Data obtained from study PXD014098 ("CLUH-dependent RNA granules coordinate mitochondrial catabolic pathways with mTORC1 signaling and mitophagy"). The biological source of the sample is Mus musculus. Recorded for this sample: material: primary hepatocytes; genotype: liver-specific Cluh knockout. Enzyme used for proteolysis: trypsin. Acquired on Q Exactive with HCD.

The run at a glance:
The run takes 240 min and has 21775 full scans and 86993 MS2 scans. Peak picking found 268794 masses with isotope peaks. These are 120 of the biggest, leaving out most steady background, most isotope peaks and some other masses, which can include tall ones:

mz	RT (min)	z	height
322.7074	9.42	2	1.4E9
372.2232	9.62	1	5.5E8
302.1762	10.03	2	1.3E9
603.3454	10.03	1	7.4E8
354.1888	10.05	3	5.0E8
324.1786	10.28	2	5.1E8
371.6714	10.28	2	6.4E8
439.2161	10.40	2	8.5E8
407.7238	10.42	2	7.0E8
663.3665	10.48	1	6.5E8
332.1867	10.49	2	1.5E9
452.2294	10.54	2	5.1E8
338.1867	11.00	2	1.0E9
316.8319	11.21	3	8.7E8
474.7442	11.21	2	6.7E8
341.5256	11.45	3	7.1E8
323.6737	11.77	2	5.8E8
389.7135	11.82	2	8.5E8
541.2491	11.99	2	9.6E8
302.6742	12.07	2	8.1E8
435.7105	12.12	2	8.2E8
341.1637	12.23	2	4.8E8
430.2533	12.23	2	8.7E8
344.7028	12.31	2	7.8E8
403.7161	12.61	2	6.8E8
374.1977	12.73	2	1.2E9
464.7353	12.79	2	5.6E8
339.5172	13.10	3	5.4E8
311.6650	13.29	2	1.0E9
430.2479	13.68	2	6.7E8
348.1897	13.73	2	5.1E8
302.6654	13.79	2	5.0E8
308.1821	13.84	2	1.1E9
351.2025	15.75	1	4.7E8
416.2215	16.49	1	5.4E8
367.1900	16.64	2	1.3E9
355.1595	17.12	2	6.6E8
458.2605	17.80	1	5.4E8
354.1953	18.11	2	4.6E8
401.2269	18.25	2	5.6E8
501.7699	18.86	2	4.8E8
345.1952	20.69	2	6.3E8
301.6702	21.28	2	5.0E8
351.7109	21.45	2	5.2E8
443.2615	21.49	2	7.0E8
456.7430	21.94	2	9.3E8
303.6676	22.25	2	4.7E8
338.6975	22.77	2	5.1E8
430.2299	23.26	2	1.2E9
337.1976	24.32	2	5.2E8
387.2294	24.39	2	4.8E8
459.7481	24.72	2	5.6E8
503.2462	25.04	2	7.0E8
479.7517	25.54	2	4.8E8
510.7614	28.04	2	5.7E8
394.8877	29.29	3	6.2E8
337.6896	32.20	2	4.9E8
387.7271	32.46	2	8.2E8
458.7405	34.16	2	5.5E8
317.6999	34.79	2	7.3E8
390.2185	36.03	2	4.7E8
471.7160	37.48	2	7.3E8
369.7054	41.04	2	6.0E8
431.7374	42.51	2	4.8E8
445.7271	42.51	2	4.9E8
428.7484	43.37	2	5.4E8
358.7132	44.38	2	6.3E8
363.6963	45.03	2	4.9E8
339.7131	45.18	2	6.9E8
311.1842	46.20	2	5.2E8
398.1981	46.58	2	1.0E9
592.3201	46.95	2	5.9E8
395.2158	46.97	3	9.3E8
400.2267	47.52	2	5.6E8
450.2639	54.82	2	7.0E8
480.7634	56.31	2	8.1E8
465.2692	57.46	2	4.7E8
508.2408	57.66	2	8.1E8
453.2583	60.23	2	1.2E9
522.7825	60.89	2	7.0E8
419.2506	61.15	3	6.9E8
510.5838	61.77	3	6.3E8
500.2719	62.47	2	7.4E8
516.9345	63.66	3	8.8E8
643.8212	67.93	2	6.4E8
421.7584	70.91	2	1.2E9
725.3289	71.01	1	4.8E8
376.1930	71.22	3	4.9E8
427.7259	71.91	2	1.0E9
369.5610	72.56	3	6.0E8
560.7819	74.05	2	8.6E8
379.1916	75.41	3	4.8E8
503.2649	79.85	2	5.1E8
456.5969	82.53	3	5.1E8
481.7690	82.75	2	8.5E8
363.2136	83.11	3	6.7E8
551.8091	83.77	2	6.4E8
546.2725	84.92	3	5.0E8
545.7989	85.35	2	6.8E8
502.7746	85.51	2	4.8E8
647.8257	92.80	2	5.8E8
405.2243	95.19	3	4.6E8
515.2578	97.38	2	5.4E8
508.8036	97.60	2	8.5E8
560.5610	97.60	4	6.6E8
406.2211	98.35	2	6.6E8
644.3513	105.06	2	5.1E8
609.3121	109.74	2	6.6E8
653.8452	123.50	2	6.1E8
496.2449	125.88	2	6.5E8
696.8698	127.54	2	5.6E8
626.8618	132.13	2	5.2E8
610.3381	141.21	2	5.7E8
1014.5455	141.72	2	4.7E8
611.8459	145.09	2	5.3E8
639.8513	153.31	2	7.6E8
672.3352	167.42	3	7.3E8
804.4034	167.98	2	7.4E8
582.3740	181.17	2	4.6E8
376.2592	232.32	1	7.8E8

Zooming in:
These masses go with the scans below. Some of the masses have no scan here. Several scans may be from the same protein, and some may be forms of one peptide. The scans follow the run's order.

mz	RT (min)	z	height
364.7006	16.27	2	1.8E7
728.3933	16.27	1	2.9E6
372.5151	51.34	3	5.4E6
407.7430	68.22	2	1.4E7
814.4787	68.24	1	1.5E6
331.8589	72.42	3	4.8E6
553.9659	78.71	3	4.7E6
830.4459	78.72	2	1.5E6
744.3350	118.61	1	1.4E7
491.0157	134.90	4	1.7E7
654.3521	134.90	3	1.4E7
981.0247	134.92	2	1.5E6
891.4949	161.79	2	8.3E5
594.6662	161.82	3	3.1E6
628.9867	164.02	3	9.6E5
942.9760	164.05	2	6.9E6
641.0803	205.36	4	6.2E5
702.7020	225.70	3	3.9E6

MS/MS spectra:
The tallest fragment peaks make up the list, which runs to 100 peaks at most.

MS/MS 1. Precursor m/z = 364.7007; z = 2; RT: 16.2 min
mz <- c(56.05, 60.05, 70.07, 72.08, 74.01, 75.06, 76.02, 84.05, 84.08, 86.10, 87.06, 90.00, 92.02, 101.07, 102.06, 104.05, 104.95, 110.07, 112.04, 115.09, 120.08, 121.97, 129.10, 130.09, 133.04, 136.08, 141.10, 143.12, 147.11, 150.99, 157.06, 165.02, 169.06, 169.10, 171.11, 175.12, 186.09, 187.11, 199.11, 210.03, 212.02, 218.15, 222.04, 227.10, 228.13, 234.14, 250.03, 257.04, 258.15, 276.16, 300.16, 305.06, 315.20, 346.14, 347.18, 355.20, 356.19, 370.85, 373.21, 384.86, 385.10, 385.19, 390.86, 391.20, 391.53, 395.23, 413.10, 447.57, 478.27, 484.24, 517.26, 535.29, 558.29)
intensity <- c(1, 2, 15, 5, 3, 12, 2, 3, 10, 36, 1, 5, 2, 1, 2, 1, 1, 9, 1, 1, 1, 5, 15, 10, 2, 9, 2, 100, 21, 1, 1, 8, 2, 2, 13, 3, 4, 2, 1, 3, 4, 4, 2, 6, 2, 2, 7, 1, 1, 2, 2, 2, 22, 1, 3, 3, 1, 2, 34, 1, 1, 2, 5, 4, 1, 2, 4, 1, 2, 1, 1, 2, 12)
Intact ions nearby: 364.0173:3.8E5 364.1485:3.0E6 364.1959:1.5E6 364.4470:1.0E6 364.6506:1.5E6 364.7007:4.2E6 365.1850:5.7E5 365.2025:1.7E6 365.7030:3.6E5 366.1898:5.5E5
Assigned peaks:
y1	147.11
y2	276.16
y3	373.21
y5	558.29
b2	171.11
b3	228.13
b4	356.19
y1-H2O	129.10
y1-NH3	130.09
y2-H2O	258.15
y3-H2O	355.20
y4-NH3	484.24
a2	143.12
int(GQ)	186.09
int(PE-CO)	199.11
int(PE)	227.10
P immonium	70.07
E-H2O immonium	84.05
K-NH3 immonium	84.08
L/I immonium	86.10
Q immonium	101.07
E immonium	102.06
Ranked matches:
1) GIGQPEK, 95%
Source protein: SPRY domain-containing protein 4 (Spryd4, Q91WK1)

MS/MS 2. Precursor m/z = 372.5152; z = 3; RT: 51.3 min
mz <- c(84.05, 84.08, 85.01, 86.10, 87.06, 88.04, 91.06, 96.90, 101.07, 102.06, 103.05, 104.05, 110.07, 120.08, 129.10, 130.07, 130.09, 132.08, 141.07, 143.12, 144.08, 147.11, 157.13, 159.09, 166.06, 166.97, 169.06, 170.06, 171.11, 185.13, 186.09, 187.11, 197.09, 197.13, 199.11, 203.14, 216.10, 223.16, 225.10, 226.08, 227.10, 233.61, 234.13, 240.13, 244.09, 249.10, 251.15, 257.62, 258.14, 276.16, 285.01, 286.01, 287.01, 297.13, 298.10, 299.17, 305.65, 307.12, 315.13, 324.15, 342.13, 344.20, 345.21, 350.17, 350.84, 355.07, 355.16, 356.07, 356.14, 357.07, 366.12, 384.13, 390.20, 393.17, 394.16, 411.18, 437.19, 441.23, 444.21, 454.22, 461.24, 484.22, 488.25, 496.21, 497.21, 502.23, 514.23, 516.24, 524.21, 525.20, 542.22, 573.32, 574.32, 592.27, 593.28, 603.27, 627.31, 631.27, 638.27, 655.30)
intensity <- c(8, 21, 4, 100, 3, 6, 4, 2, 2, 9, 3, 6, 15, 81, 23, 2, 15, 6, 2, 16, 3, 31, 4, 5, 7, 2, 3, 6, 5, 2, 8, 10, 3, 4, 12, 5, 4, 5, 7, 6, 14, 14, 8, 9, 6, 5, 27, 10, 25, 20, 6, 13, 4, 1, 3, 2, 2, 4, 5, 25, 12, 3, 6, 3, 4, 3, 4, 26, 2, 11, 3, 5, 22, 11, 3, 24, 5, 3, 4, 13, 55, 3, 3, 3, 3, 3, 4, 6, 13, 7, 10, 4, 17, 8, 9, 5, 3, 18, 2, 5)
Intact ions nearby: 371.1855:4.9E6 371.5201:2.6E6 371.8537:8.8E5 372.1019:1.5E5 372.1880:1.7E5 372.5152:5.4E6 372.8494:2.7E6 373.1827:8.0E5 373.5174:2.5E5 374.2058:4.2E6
Assigned peaks:
y1	147.11
y2	276.16
y3	390.20
y4	461.24
y5	574.32
b2	324.15
b3	411.18
b4	542.22
b5	655.30
y1-H2O	129.10
y1-NH3	130.09
y2-H2O	258.14
y2-NH3^2	130.07
y4-NH3	444.21
b3-H2O	393.17
b3-H2O^2	197.09
b4-H2O	524.21
a4	514.23
a5	627.31
int(LA-CO)	157.13
int(LA)	185.13
int(AN)	186.09
int(NE-CO)	216.10
int(HS)	225.10
int(NE-H2O)	226.08
int(NE)	244.09
int(LAN)	299.17
int(ANE)	315.13
int(HSM)	356.14
E-H2O immonium	84.05
K-NH3 immonium	84.08
L/I immonium	86.10
N immonium	87.06
E immonium	102.06
M immonium	104.05
H immonium	110.07
W immonium	159.09
Ranked matches:
1) WHSMLANEK, 99%
Source protein: SPRY domain-containing protein 4 (Spryd4, Q91WK1)

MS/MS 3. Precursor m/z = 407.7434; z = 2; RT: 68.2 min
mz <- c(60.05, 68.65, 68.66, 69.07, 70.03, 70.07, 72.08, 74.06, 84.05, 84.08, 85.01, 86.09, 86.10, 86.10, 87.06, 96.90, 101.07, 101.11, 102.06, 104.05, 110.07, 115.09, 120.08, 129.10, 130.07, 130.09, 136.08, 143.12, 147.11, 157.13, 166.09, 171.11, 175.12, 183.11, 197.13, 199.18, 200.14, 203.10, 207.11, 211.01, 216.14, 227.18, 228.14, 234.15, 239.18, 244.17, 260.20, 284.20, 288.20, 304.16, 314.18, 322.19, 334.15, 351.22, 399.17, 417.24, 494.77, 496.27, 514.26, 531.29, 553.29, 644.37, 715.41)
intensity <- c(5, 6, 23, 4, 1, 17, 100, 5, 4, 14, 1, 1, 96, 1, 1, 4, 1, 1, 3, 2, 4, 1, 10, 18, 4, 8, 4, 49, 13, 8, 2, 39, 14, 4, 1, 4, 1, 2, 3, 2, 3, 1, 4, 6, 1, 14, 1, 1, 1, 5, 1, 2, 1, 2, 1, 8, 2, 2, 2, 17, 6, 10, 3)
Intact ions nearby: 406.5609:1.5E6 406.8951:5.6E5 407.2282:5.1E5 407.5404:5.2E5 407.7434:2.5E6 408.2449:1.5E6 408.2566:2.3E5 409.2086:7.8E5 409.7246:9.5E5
Assigned peaks:
y1	175.12
y2	304.16
y3	417.24
y4	531.29
y5	644.37
y6	715.41
b2	171.11
b3	284.20
y4-NH3	514.26
y5-NH3^2	314.18
a2	143.12
int(LN-CO)	200.14
int(LN)	228.14
V immonium	72.08
E-H2O immonium	84.05
L/I immonium	86.10
N immonium	87.06
E immonium	102.06
Ranked matches:
1) VALNLER, 99%
Source protein: SPRY domain-containing protein 4 (Spryd4, Q91WK1)

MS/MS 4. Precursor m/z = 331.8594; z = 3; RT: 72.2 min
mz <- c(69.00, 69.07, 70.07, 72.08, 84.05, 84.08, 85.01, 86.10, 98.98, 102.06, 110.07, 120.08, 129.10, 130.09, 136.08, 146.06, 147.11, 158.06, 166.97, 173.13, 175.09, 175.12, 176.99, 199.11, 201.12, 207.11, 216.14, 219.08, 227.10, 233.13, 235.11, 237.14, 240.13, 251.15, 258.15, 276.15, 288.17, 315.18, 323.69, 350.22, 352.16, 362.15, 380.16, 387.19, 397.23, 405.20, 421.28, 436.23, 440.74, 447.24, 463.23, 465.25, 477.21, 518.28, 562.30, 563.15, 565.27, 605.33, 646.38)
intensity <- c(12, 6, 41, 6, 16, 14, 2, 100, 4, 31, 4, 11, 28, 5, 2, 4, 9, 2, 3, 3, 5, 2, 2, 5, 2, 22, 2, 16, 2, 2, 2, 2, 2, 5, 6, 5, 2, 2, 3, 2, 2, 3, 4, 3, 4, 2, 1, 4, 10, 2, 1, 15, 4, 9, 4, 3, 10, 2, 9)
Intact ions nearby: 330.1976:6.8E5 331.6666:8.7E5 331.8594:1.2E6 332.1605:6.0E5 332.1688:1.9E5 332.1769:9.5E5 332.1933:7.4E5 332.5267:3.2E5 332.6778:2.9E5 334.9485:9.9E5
Assigned peaks:
y1	147.11
y2	276.15
y3	405.20
y4	518.28
y5	646.38
y5^2	323.69
y6^2	397.23
y7^2	440.74
b2	201.12
y1-H2O	129.10
y1-NH3	130.09
y2-H2O	258.15
y3-H2O	387.19
y5-NH3^2	315.18
a2	173.13
E-H2O immonium	84.05
K-NH3 immonium	84.08
L/I immonium	86.10
E immonium	102.06
F immonium	120.08
Ranked matches:
1) ISFKLEEK, 99%
Source protein: SPRY domain-containing protein 4 (Spryd4, Q91WK1)

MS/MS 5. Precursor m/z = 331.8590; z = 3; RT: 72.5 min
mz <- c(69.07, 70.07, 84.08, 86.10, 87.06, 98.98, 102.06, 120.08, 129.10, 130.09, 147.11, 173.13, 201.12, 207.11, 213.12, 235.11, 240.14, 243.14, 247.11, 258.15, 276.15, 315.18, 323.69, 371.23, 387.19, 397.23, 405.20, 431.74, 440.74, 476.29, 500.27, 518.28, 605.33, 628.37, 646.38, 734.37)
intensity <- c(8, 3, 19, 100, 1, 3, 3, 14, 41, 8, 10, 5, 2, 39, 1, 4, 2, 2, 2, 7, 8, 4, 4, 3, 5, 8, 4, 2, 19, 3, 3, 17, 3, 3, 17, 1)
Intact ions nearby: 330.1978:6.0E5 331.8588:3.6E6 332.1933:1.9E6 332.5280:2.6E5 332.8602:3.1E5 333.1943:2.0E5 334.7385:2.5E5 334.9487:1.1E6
Same precursor as scan 4 and at about the same time. Shared peaks include that scan's y1, y2, y3, y4, y5, y5^2, y6^2 and y7^2.
Assigned peaks:
y1	147.11
y2	276.15
y3	405.20
y4	518.28
y5	646.38
y5^2	323.69
y6^2	397.23
y7^2	440.74
b2	201.12
b4	476.29
y1-H2O	129.10
y1-NH3	130.09
y2-H2O	258.15
y3-H2O	387.19
y4-H2O	500.27
y5-H2O	628.37
y5-NH3^2	315.18
y7-H2O^2	431.74
a2	173.13
int(SF-CO)	207.11
int(SF)	235.11
int(LE)	243.14
int(KLE)	371.23
K-NH3 immonium	84.08
L/I immonium	86.10
E immonium	102.06
F immonium	120.08
Ranked matches:
1) ISFKLEEK, 99%
Source protein: SPRY domain-containing protein 4 (Spryd4, Q91WK1)

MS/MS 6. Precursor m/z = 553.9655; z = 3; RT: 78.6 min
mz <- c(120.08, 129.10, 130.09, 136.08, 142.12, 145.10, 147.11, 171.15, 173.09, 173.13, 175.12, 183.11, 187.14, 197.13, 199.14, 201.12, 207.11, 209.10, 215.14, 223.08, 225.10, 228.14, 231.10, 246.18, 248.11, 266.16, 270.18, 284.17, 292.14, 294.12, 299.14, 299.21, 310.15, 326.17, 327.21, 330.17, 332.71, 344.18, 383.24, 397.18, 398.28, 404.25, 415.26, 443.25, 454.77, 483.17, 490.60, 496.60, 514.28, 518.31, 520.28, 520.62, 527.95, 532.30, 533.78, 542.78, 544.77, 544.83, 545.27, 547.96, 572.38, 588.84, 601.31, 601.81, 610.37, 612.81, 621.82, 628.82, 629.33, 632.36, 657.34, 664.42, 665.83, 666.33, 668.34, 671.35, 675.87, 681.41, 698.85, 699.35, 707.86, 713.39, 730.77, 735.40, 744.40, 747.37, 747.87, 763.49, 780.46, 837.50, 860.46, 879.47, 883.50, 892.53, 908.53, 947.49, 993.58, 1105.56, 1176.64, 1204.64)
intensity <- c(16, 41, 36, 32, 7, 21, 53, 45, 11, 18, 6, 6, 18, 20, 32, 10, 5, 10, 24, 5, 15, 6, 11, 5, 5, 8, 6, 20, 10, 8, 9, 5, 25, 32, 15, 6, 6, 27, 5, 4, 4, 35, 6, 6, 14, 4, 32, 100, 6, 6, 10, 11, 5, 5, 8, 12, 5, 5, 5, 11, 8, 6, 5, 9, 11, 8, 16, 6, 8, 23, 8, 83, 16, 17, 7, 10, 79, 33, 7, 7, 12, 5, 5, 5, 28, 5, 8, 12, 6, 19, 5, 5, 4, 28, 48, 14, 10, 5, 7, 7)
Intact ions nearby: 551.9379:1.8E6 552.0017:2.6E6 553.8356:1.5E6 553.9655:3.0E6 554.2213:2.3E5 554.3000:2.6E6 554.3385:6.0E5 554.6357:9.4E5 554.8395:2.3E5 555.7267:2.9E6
Assigned peaks:
y1	147.11
y2	246.18
y4	404.25
y8	879.47
y10^2	532.30
y11^2	588.84
y12^2	632.36
y13^2	675.87
y14^2	744.40
y14^3	496.60
b2	173.09
b3	310.15
b4	397.18
b7	668.34
b12^2	628.82
b14^2	707.86
y1-H2O	129.10
y1-NH3	130.09
y14-H2O^2	735.40
b3-H2O	292.14
b14-H2O^2	698.85
b14-NH3^2	699.35
a2	145.10
parent-H2O^3	547.96
F immonium	120.08
b12^2+i	629.33
Ranked matches:
1) TAHSSLALFRGDTGVK, 99%
Source protein: SPRY domain-containing protein 4 (Spryd4, Q91WK1)
Apparently also in the isolation window: VVAGVAAALAHK (2+), giving b2 199.14, b3 270.18, y2 284.17, b4 327.21, y6 610.37, y7 681.41, y9 837.50, y10 908.53

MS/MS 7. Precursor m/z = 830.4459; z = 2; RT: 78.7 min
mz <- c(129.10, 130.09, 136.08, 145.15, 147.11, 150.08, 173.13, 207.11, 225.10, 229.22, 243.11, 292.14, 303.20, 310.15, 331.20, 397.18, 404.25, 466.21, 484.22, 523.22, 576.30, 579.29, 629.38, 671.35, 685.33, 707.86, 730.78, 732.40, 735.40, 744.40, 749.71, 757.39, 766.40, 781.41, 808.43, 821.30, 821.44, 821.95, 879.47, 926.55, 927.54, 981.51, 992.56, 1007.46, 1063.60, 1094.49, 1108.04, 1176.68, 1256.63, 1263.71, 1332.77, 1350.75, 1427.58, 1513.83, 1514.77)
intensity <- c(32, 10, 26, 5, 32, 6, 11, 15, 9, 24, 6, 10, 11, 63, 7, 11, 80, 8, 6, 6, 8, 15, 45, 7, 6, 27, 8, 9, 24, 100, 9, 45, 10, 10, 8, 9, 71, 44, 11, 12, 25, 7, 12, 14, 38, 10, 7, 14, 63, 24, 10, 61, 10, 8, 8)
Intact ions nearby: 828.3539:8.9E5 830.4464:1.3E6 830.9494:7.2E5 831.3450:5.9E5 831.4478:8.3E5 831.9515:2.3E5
The same neutral mass as scan 6, in a different charge state and at about the same time. The peaks in common include that scan's b3, b4, b14^2, y1, y4, y8 and y14^2.
Assigned peaks:
y1	147.11
y3	303.20
y4	404.25
y6	576.30
y7	732.40
y8	879.47
y9	992.56
y10	1063.60
y11	1176.68
y12	1263.71
y13	1350.75
y14^2	744.40
b3	310.15
b4	397.18
b5	484.22
b8	781.41
b12	1256.63
b14^2	707.86
b15^2	757.39
y1-H2O	129.10
y1-NH3	130.09
y14-H2O^2	735.40
b3-H2O	292.14
b5-H2O	466.21
b6-H2O	579.29
parent-H2O^2	821.44
int(HS)	225.10
Ranked matches:
1) TAHSSLALFRGDTGVK, 99%
Source protein: SPRY domain-containing protein 4 (Spryd4, Q91WK1)

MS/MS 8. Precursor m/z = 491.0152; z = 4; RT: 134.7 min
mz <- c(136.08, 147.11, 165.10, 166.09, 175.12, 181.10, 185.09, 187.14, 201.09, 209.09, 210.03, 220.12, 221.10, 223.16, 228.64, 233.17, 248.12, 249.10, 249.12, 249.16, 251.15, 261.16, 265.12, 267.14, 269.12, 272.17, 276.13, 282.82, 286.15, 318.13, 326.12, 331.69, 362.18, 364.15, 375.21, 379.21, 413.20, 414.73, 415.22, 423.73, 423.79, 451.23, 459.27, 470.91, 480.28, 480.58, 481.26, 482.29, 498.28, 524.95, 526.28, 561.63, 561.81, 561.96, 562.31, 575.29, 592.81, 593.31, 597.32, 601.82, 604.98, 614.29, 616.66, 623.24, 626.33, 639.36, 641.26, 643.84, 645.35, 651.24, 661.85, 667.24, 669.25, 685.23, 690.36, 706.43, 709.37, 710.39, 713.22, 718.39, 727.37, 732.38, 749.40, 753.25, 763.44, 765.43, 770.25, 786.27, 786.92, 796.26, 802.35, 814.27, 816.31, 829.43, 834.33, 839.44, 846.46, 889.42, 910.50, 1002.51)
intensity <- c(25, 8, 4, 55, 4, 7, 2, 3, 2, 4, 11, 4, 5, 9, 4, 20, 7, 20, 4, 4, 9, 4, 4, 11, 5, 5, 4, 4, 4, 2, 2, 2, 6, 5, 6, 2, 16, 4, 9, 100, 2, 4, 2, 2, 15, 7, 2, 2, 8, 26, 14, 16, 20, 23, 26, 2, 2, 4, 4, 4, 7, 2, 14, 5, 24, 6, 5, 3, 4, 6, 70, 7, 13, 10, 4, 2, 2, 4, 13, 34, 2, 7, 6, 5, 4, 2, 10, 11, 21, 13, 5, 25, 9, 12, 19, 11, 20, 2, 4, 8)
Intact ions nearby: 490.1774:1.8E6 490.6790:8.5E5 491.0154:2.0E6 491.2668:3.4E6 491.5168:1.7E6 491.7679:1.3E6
Assigned peaks:
y1	175.12
y2	272.17
y5^2	331.69
y6	749.40
y6^2	375.21
y7	846.46
y7^2	423.73
y7^3	282.82
y8^2	480.28
y9^2	561.81
y10^2	626.33
y11^2	661.85
y12^2	718.39
y13^2	786.92
y13^3	524.95
y15^3	616.66
b2	261.16
b4	526.28
b5	639.36
b6	710.39
b7	839.44
b8	1002.51
y4-NH3	482.29
y5-NH3	645.35
y6-NH3	732.38
y7-NH3	829.43
y7-H2O^2	414.73
y7-NH3^2	415.22
a2	233.17
a4	498.28
int(PS)	185.09
int(AE)	201.09
int(HI-CO)	223.16
int(HI)	251.15
int(FQ)	276.13
int(AEY)	364.15
int(QHI)	379.21
int(FQH)	413.20
int(HIAE)	451.23
int(PSYAR)	575.29
Y immonium	136.08
Ranked matches:
1) LFQHIAEYLPSYARPR, 99%
Source protein: Long-chain fatty acid transport protein 2 (Slc27a2, O35488)

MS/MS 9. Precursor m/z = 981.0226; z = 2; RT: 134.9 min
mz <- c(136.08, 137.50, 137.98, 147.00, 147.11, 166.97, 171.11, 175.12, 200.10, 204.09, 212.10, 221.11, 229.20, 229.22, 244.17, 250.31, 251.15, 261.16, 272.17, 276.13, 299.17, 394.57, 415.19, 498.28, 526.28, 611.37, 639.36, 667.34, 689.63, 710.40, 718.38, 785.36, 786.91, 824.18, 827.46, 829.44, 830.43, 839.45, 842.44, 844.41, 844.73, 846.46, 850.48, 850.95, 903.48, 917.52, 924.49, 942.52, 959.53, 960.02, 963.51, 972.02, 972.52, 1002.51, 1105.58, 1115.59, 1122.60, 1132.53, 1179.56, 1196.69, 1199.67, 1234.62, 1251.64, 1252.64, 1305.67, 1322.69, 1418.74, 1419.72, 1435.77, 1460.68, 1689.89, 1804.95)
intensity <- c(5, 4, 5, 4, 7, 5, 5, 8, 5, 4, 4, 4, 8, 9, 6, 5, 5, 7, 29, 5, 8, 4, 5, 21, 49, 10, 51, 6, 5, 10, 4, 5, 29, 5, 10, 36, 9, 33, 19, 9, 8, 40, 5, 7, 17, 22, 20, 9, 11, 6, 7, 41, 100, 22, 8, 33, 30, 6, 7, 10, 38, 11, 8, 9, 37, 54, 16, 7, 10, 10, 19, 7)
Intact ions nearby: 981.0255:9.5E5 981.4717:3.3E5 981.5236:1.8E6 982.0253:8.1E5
Same neutral mass as scan 8, at another charge and at about the same time. Recurring here: that scan's b6, b7, b8, y1, y2, y7, y12^2 and y13^2.
Assigned peaks:
y1	175.12
y2	272.17
y7	846.46
y8	959.53
y9	1122.60
y10	1251.64
y11	1322.69
y12	1435.77
y12^2	718.38
y13^2	786.91
y14^2	850.95
y15^2	924.49
b2	261.16
b4	526.28
b5	639.36
b6	710.40
b7	839.45
b8	1002.51
b9	1115.59
b14	1689.89
y7-NH3	829.44
y8-NH3	942.52
y9-NH3	1105.58
y10-NH3	1234.62
y11-NH3	1305.67
y12-NH3	1418.74
y14-NH3^2	842.44
a4	498.28
a5	611.37
parent-H2O^2	972.02
parent-NH3^2	972.52
int(HI)	251.15
Y immonium	136.08
y10+i	1252.64
Ranked matches:
1) LFQHIAEYLPSYARPR, 99%
Source protein: Long-chain fatty acid transport protein 2 (Slc27a2, O35488)

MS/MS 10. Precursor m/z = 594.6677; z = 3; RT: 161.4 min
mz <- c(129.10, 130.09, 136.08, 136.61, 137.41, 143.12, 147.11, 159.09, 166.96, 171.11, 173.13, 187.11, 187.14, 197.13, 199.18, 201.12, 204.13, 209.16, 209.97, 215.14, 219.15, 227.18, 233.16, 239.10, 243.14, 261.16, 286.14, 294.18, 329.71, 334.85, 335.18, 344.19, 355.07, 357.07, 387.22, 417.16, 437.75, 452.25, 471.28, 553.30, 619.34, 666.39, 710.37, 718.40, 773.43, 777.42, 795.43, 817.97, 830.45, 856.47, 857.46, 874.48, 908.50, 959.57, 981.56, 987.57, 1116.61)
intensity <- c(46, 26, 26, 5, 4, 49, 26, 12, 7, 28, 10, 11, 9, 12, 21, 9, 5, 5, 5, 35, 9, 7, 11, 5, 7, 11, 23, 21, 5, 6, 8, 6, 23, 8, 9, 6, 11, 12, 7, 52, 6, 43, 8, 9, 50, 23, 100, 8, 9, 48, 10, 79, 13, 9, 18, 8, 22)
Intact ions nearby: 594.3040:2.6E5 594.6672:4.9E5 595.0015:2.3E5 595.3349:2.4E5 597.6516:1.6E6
Assigned peaks:
y1	147.11
y2	294.18
y4	452.25
y5	553.30
y6	666.39
y7	795.43
y8	908.50
y14^2	817.97
b2	261.16
b5^2	329.71
b6	773.43
b6^2	387.22
b7	874.48
b7^2	437.75
b8	987.57
b9	1116.61
y1-H2O	129.10
y1-NH3	130.09
y7-H2O	777.42
b7-H2O	856.47
b7-NH3	857.46
a2	233.16
a8	959.57
int(TI-CO)	187.14
int(TI-H2O)	197.13
int(TI)	215.14
int(IE)	243.14
Ranked matches:
1) FLRIQDTIEITGTFK, 99%
Source protein: Long-chain fatty acid transport protein 2 (Slc27a2, O35488)

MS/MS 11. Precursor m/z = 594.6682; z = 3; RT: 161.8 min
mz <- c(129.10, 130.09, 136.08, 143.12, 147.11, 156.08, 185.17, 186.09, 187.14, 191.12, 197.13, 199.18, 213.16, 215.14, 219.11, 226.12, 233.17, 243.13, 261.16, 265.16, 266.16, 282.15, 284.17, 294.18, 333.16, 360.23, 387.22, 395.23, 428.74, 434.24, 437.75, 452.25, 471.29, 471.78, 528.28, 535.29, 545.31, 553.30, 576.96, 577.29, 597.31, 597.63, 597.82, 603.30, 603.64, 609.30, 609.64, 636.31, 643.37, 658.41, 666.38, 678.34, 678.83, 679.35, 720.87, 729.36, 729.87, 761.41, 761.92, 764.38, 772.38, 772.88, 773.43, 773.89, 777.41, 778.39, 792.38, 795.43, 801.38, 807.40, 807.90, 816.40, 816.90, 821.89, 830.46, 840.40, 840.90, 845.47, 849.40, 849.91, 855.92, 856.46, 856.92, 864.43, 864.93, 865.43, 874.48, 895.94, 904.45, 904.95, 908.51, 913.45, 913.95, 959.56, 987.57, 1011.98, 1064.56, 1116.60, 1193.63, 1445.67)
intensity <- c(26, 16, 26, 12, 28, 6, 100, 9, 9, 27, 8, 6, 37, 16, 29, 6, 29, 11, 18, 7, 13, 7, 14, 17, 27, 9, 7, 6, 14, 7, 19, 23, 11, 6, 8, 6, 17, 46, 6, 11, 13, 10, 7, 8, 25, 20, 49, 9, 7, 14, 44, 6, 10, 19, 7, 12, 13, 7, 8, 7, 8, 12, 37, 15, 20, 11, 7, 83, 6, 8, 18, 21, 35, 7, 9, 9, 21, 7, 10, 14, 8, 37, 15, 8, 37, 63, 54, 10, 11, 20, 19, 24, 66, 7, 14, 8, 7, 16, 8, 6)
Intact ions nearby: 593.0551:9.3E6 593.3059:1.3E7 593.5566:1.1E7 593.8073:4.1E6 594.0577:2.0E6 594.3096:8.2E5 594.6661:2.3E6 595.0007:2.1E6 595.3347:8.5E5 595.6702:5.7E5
Same precursor as scan 10 and at about the same time. Shared peaks include that scan's b9, y1, y2, y4, y5, y6, y7 and y8.
Assigned peaks:
y1	147.11
y2	294.18
y3	395.23
y4	452.25
y5	553.30
y6	666.38
y7	795.43
y8	908.51
y13^2	761.41
b2	261.16
b5	658.41
b6	773.43
b6^2	387.22
b7	874.48
b7^2	437.75
b8	987.57
b9	1116.60
y1-H2O	129.10
y1-NH3	130.09
y4-H2O	434.24
y5-H2O	535.29
y7-H2O	777.41
y7-NH3	778.39
b7-H2O^2	428.74
a2	233.17
a8	959.56
y13^2+i	761.92
Ranked matches:
1) FLRIQDTIEITGTFK, 99%
Source protein: Long-chain fatty acid transport protein 2 (Slc27a2, O35488)

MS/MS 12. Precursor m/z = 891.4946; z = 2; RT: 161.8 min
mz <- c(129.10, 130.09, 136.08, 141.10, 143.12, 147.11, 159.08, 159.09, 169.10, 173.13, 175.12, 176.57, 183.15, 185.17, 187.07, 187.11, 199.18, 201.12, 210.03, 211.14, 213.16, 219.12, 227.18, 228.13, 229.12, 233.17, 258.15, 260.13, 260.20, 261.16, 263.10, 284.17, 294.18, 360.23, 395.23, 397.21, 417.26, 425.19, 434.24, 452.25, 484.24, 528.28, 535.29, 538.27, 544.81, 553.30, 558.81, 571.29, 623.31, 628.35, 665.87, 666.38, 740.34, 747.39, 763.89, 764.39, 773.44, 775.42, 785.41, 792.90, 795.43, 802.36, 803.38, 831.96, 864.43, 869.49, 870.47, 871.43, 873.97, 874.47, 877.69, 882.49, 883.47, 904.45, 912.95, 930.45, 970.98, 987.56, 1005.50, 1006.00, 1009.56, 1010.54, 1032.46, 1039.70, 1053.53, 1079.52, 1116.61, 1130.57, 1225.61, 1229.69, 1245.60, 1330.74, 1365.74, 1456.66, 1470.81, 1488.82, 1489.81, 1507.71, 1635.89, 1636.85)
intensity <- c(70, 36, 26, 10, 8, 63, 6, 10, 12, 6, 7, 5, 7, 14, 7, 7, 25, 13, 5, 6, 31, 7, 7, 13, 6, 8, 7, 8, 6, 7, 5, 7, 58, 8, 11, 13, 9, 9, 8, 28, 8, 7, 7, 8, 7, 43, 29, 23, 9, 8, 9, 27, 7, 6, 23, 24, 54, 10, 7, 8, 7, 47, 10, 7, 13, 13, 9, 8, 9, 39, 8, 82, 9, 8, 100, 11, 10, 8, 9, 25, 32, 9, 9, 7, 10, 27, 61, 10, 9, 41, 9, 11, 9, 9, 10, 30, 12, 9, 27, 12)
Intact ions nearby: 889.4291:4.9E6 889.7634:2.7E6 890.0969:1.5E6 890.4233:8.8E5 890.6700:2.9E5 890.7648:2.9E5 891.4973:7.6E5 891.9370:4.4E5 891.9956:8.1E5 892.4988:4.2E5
Same neutral mass as scan 10, in a different charge state and at about the same time. Shared peaks include that scan's b8, b9, y1, y2, y4, y5, y6 and y7.
Assigned peaks:
y1	147.11
y2	294.18
y3	395.23
y4	452.25
y5	553.30
y6	666.38
y7	795.43
y9	1009.56
y12	1365.74
b2	261.16
b3	417.26
b6	773.44
b7	874.47
b8	987.56
b9	1116.61
b9^2	558.81
b10	1229.69
b11	1330.74
b11^2	665.87
b13	1488.82
b14	1635.89
y1-H2O	129.10
y1-NH3	130.09
y4-H2O	434.24
y5-H2O	535.29
b13-H2O	1470.81
a2	233.17
parent-H2O^2	882.49
int(TG)	159.08
int(TGT)	260.13
Ranked matches:
1) FLRIQDTIEITGTFK, 99%
Source protein: Long-chain fatty acid transport protein 2 (Slc27a2, O35488)

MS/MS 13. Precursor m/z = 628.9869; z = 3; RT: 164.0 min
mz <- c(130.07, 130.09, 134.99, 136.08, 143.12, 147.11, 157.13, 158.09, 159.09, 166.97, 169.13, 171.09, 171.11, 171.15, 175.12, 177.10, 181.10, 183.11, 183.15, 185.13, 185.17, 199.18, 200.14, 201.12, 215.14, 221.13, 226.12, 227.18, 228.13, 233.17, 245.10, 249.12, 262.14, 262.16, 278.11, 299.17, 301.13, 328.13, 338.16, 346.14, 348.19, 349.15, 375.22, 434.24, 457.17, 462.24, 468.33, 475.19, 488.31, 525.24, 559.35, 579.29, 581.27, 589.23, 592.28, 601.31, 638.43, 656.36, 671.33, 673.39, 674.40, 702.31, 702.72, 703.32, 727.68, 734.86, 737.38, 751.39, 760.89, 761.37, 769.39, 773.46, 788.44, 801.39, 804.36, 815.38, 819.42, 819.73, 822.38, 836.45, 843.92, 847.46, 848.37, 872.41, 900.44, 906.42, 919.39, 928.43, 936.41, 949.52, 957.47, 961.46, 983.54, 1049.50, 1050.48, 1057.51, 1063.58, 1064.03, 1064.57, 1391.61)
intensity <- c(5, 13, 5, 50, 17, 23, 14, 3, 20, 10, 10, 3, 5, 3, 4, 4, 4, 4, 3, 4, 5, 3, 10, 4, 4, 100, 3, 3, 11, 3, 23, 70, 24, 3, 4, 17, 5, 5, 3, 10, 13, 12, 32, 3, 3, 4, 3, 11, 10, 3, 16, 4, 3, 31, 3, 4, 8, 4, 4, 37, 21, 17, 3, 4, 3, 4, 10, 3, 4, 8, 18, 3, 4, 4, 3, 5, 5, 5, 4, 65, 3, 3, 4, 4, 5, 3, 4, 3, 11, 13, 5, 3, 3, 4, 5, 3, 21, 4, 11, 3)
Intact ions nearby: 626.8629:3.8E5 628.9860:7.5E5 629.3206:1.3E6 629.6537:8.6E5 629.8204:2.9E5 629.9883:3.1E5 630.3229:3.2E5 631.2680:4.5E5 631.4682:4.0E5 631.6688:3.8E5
Assigned peaks:
y1	147.11
y2	262.14
y3	375.22
y4	488.31
y5	559.35
y6	673.39
y7	836.45
y9	1063.58
y13^2	769.39
b2	249.12
b3	348.19
b5	592.28
b7	822.38
b8	936.41
b9	1049.50
y1-NH3	130.09
y6-NH3	656.36
y7-NH3	819.42
y13-CH4SO^2	737.38
b7-H2O	804.36
b8-NH3	919.39
a2	221.13
int(AI-CO)	157.13
int(AI)	185.13
int(II-CO)	199.18
int(NI-CO)	200.14
int(II)	227.18
int(NI)	228.13
int(PM[Oxidation])	245.10
int(YN)	278.11
int(NAI)	299.17
int(PM[Oxidation]T-H2O)	328.13
int(PM[Oxidation]T)	346.14
int(YNA)	349.15
int(PM[Oxidation]TE)	475.19
int(PM[Oxidation]TEN)	589.23
int(PM[Oxidation]TENI)	702.31
Y immonium	136.08
Ranked matches:
1) TFVPM[Oxidation]TENIYNAIIDK, 99%
Source protein: Long-chain fatty acid transport protein 2 (Slc27a2, O35488)

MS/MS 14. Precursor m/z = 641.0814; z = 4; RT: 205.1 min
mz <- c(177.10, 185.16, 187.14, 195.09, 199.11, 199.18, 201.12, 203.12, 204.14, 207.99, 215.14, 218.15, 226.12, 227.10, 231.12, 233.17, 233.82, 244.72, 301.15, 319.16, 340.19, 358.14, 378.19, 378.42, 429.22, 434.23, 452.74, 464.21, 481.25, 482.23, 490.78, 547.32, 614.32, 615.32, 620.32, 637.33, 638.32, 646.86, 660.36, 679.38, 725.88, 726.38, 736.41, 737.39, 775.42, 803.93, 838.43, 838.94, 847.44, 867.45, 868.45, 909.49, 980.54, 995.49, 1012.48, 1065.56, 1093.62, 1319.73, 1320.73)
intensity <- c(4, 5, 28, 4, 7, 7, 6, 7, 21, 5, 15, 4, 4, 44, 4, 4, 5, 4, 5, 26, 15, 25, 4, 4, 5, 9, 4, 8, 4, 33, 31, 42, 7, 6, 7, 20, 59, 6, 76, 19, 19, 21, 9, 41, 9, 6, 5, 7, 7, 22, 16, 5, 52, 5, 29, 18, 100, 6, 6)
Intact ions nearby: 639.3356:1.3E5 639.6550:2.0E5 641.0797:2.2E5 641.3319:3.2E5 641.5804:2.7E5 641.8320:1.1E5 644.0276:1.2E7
Assigned peaks:
y2	204.14
y3	319.16
y4	482.23
y6	638.32
y7	737.39
y10	1012.48
b7	867.45
b7^2	434.23
b8	980.54
b8^2	490.78
b9	1093.62
b9^2	547.32
b11	1319.73
b11^2	660.36
b12^2	725.88
b13^2	775.42
b14^2	803.93
b15^2	847.44
y3-H2O	301.15
b15-NH3^2	838.94
int(PE-CO)	199.11
int(MV-CO)	203.12
int(PE)	227.10
int(MV)	231.12
int(LPE)	340.19
int(PEM)	358.14
b12^2+i	726.38
b11+i	1320.73
Ranked matches:
1) THLRDMIILPEMVGSMVGVYN[Deamidated]GK, 98%
Source protein: Small ribosomal subunit protein uS19 (Rps15, P62843)

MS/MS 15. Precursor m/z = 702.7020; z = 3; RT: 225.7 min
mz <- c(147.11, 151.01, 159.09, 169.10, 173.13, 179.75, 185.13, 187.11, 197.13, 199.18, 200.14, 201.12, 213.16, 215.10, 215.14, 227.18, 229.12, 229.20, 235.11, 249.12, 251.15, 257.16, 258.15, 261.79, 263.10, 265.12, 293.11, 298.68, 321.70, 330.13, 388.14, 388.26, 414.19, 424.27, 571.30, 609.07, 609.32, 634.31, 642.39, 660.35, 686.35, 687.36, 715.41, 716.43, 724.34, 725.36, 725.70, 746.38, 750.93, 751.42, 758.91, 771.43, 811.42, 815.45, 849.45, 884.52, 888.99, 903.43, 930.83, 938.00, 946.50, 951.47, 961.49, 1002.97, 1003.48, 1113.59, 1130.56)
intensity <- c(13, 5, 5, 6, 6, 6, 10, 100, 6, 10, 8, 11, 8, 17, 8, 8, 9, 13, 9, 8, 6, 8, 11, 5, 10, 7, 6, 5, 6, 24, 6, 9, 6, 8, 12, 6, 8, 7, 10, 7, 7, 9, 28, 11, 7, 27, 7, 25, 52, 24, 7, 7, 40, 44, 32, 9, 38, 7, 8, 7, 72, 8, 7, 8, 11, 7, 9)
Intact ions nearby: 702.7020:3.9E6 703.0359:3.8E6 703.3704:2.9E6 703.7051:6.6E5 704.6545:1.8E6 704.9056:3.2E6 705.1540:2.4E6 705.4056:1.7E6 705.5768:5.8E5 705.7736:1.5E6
Assigned peaks: nothing assigned
Ranked matches: unidentified

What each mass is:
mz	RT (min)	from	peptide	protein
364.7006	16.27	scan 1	GIGQPEK	Spryd4
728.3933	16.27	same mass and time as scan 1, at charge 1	GIGQPEK	Spryd4
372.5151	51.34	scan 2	WHSMLANEK	Spryd4
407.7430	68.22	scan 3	VALNLER	Spryd4
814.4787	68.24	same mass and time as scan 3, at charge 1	VALNLER	Spryd4
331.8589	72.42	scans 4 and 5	ISFKLEEK	Spryd4
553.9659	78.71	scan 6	TAHSSLALFRGDTGVK	Spryd4
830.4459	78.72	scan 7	TAHSSLALFRGDTGVK	Spryd4
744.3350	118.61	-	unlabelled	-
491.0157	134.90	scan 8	LFQHIAEYLPSYARPR	Slc27a2
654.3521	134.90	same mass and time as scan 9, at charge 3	LFQHIAEYLPSYARPR	Slc27a2
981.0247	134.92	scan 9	LFQHIAEYLPSYARPR	Slc27a2
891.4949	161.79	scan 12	FLRIQDTIEITGTFK	Slc27a2
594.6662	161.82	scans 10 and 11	FLRIQDTIEITGTFK	Slc27a2
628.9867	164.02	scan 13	TFVPM[Oxidation]TENIYNAIIDK	Slc27a2
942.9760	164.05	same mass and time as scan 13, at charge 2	TFVPM[Oxidation]TENIYNAIIDK	Slc27a2
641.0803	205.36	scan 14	THLRDMIILPEMVGSMVGVYN[Deamidated]GK	Rps15
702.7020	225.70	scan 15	unlabelled	-

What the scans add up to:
- Scans 1, 2, 3, 4, 5, 6 and 7: 5 peptides of SPRY domain-containing protein 4 (Spryd4, Q91WK1). These scans cover residues 30-53, 64-70, 131-139 and 144-150 of its 207 residues.
- Scans 8, 9, 10, 11, 12 and 13: 3 peptides of Long-chain fatty acid transport protein 2 (Slc27a2, O35488). These scans cover residues 542-572 and 601-616 of its 620 residues.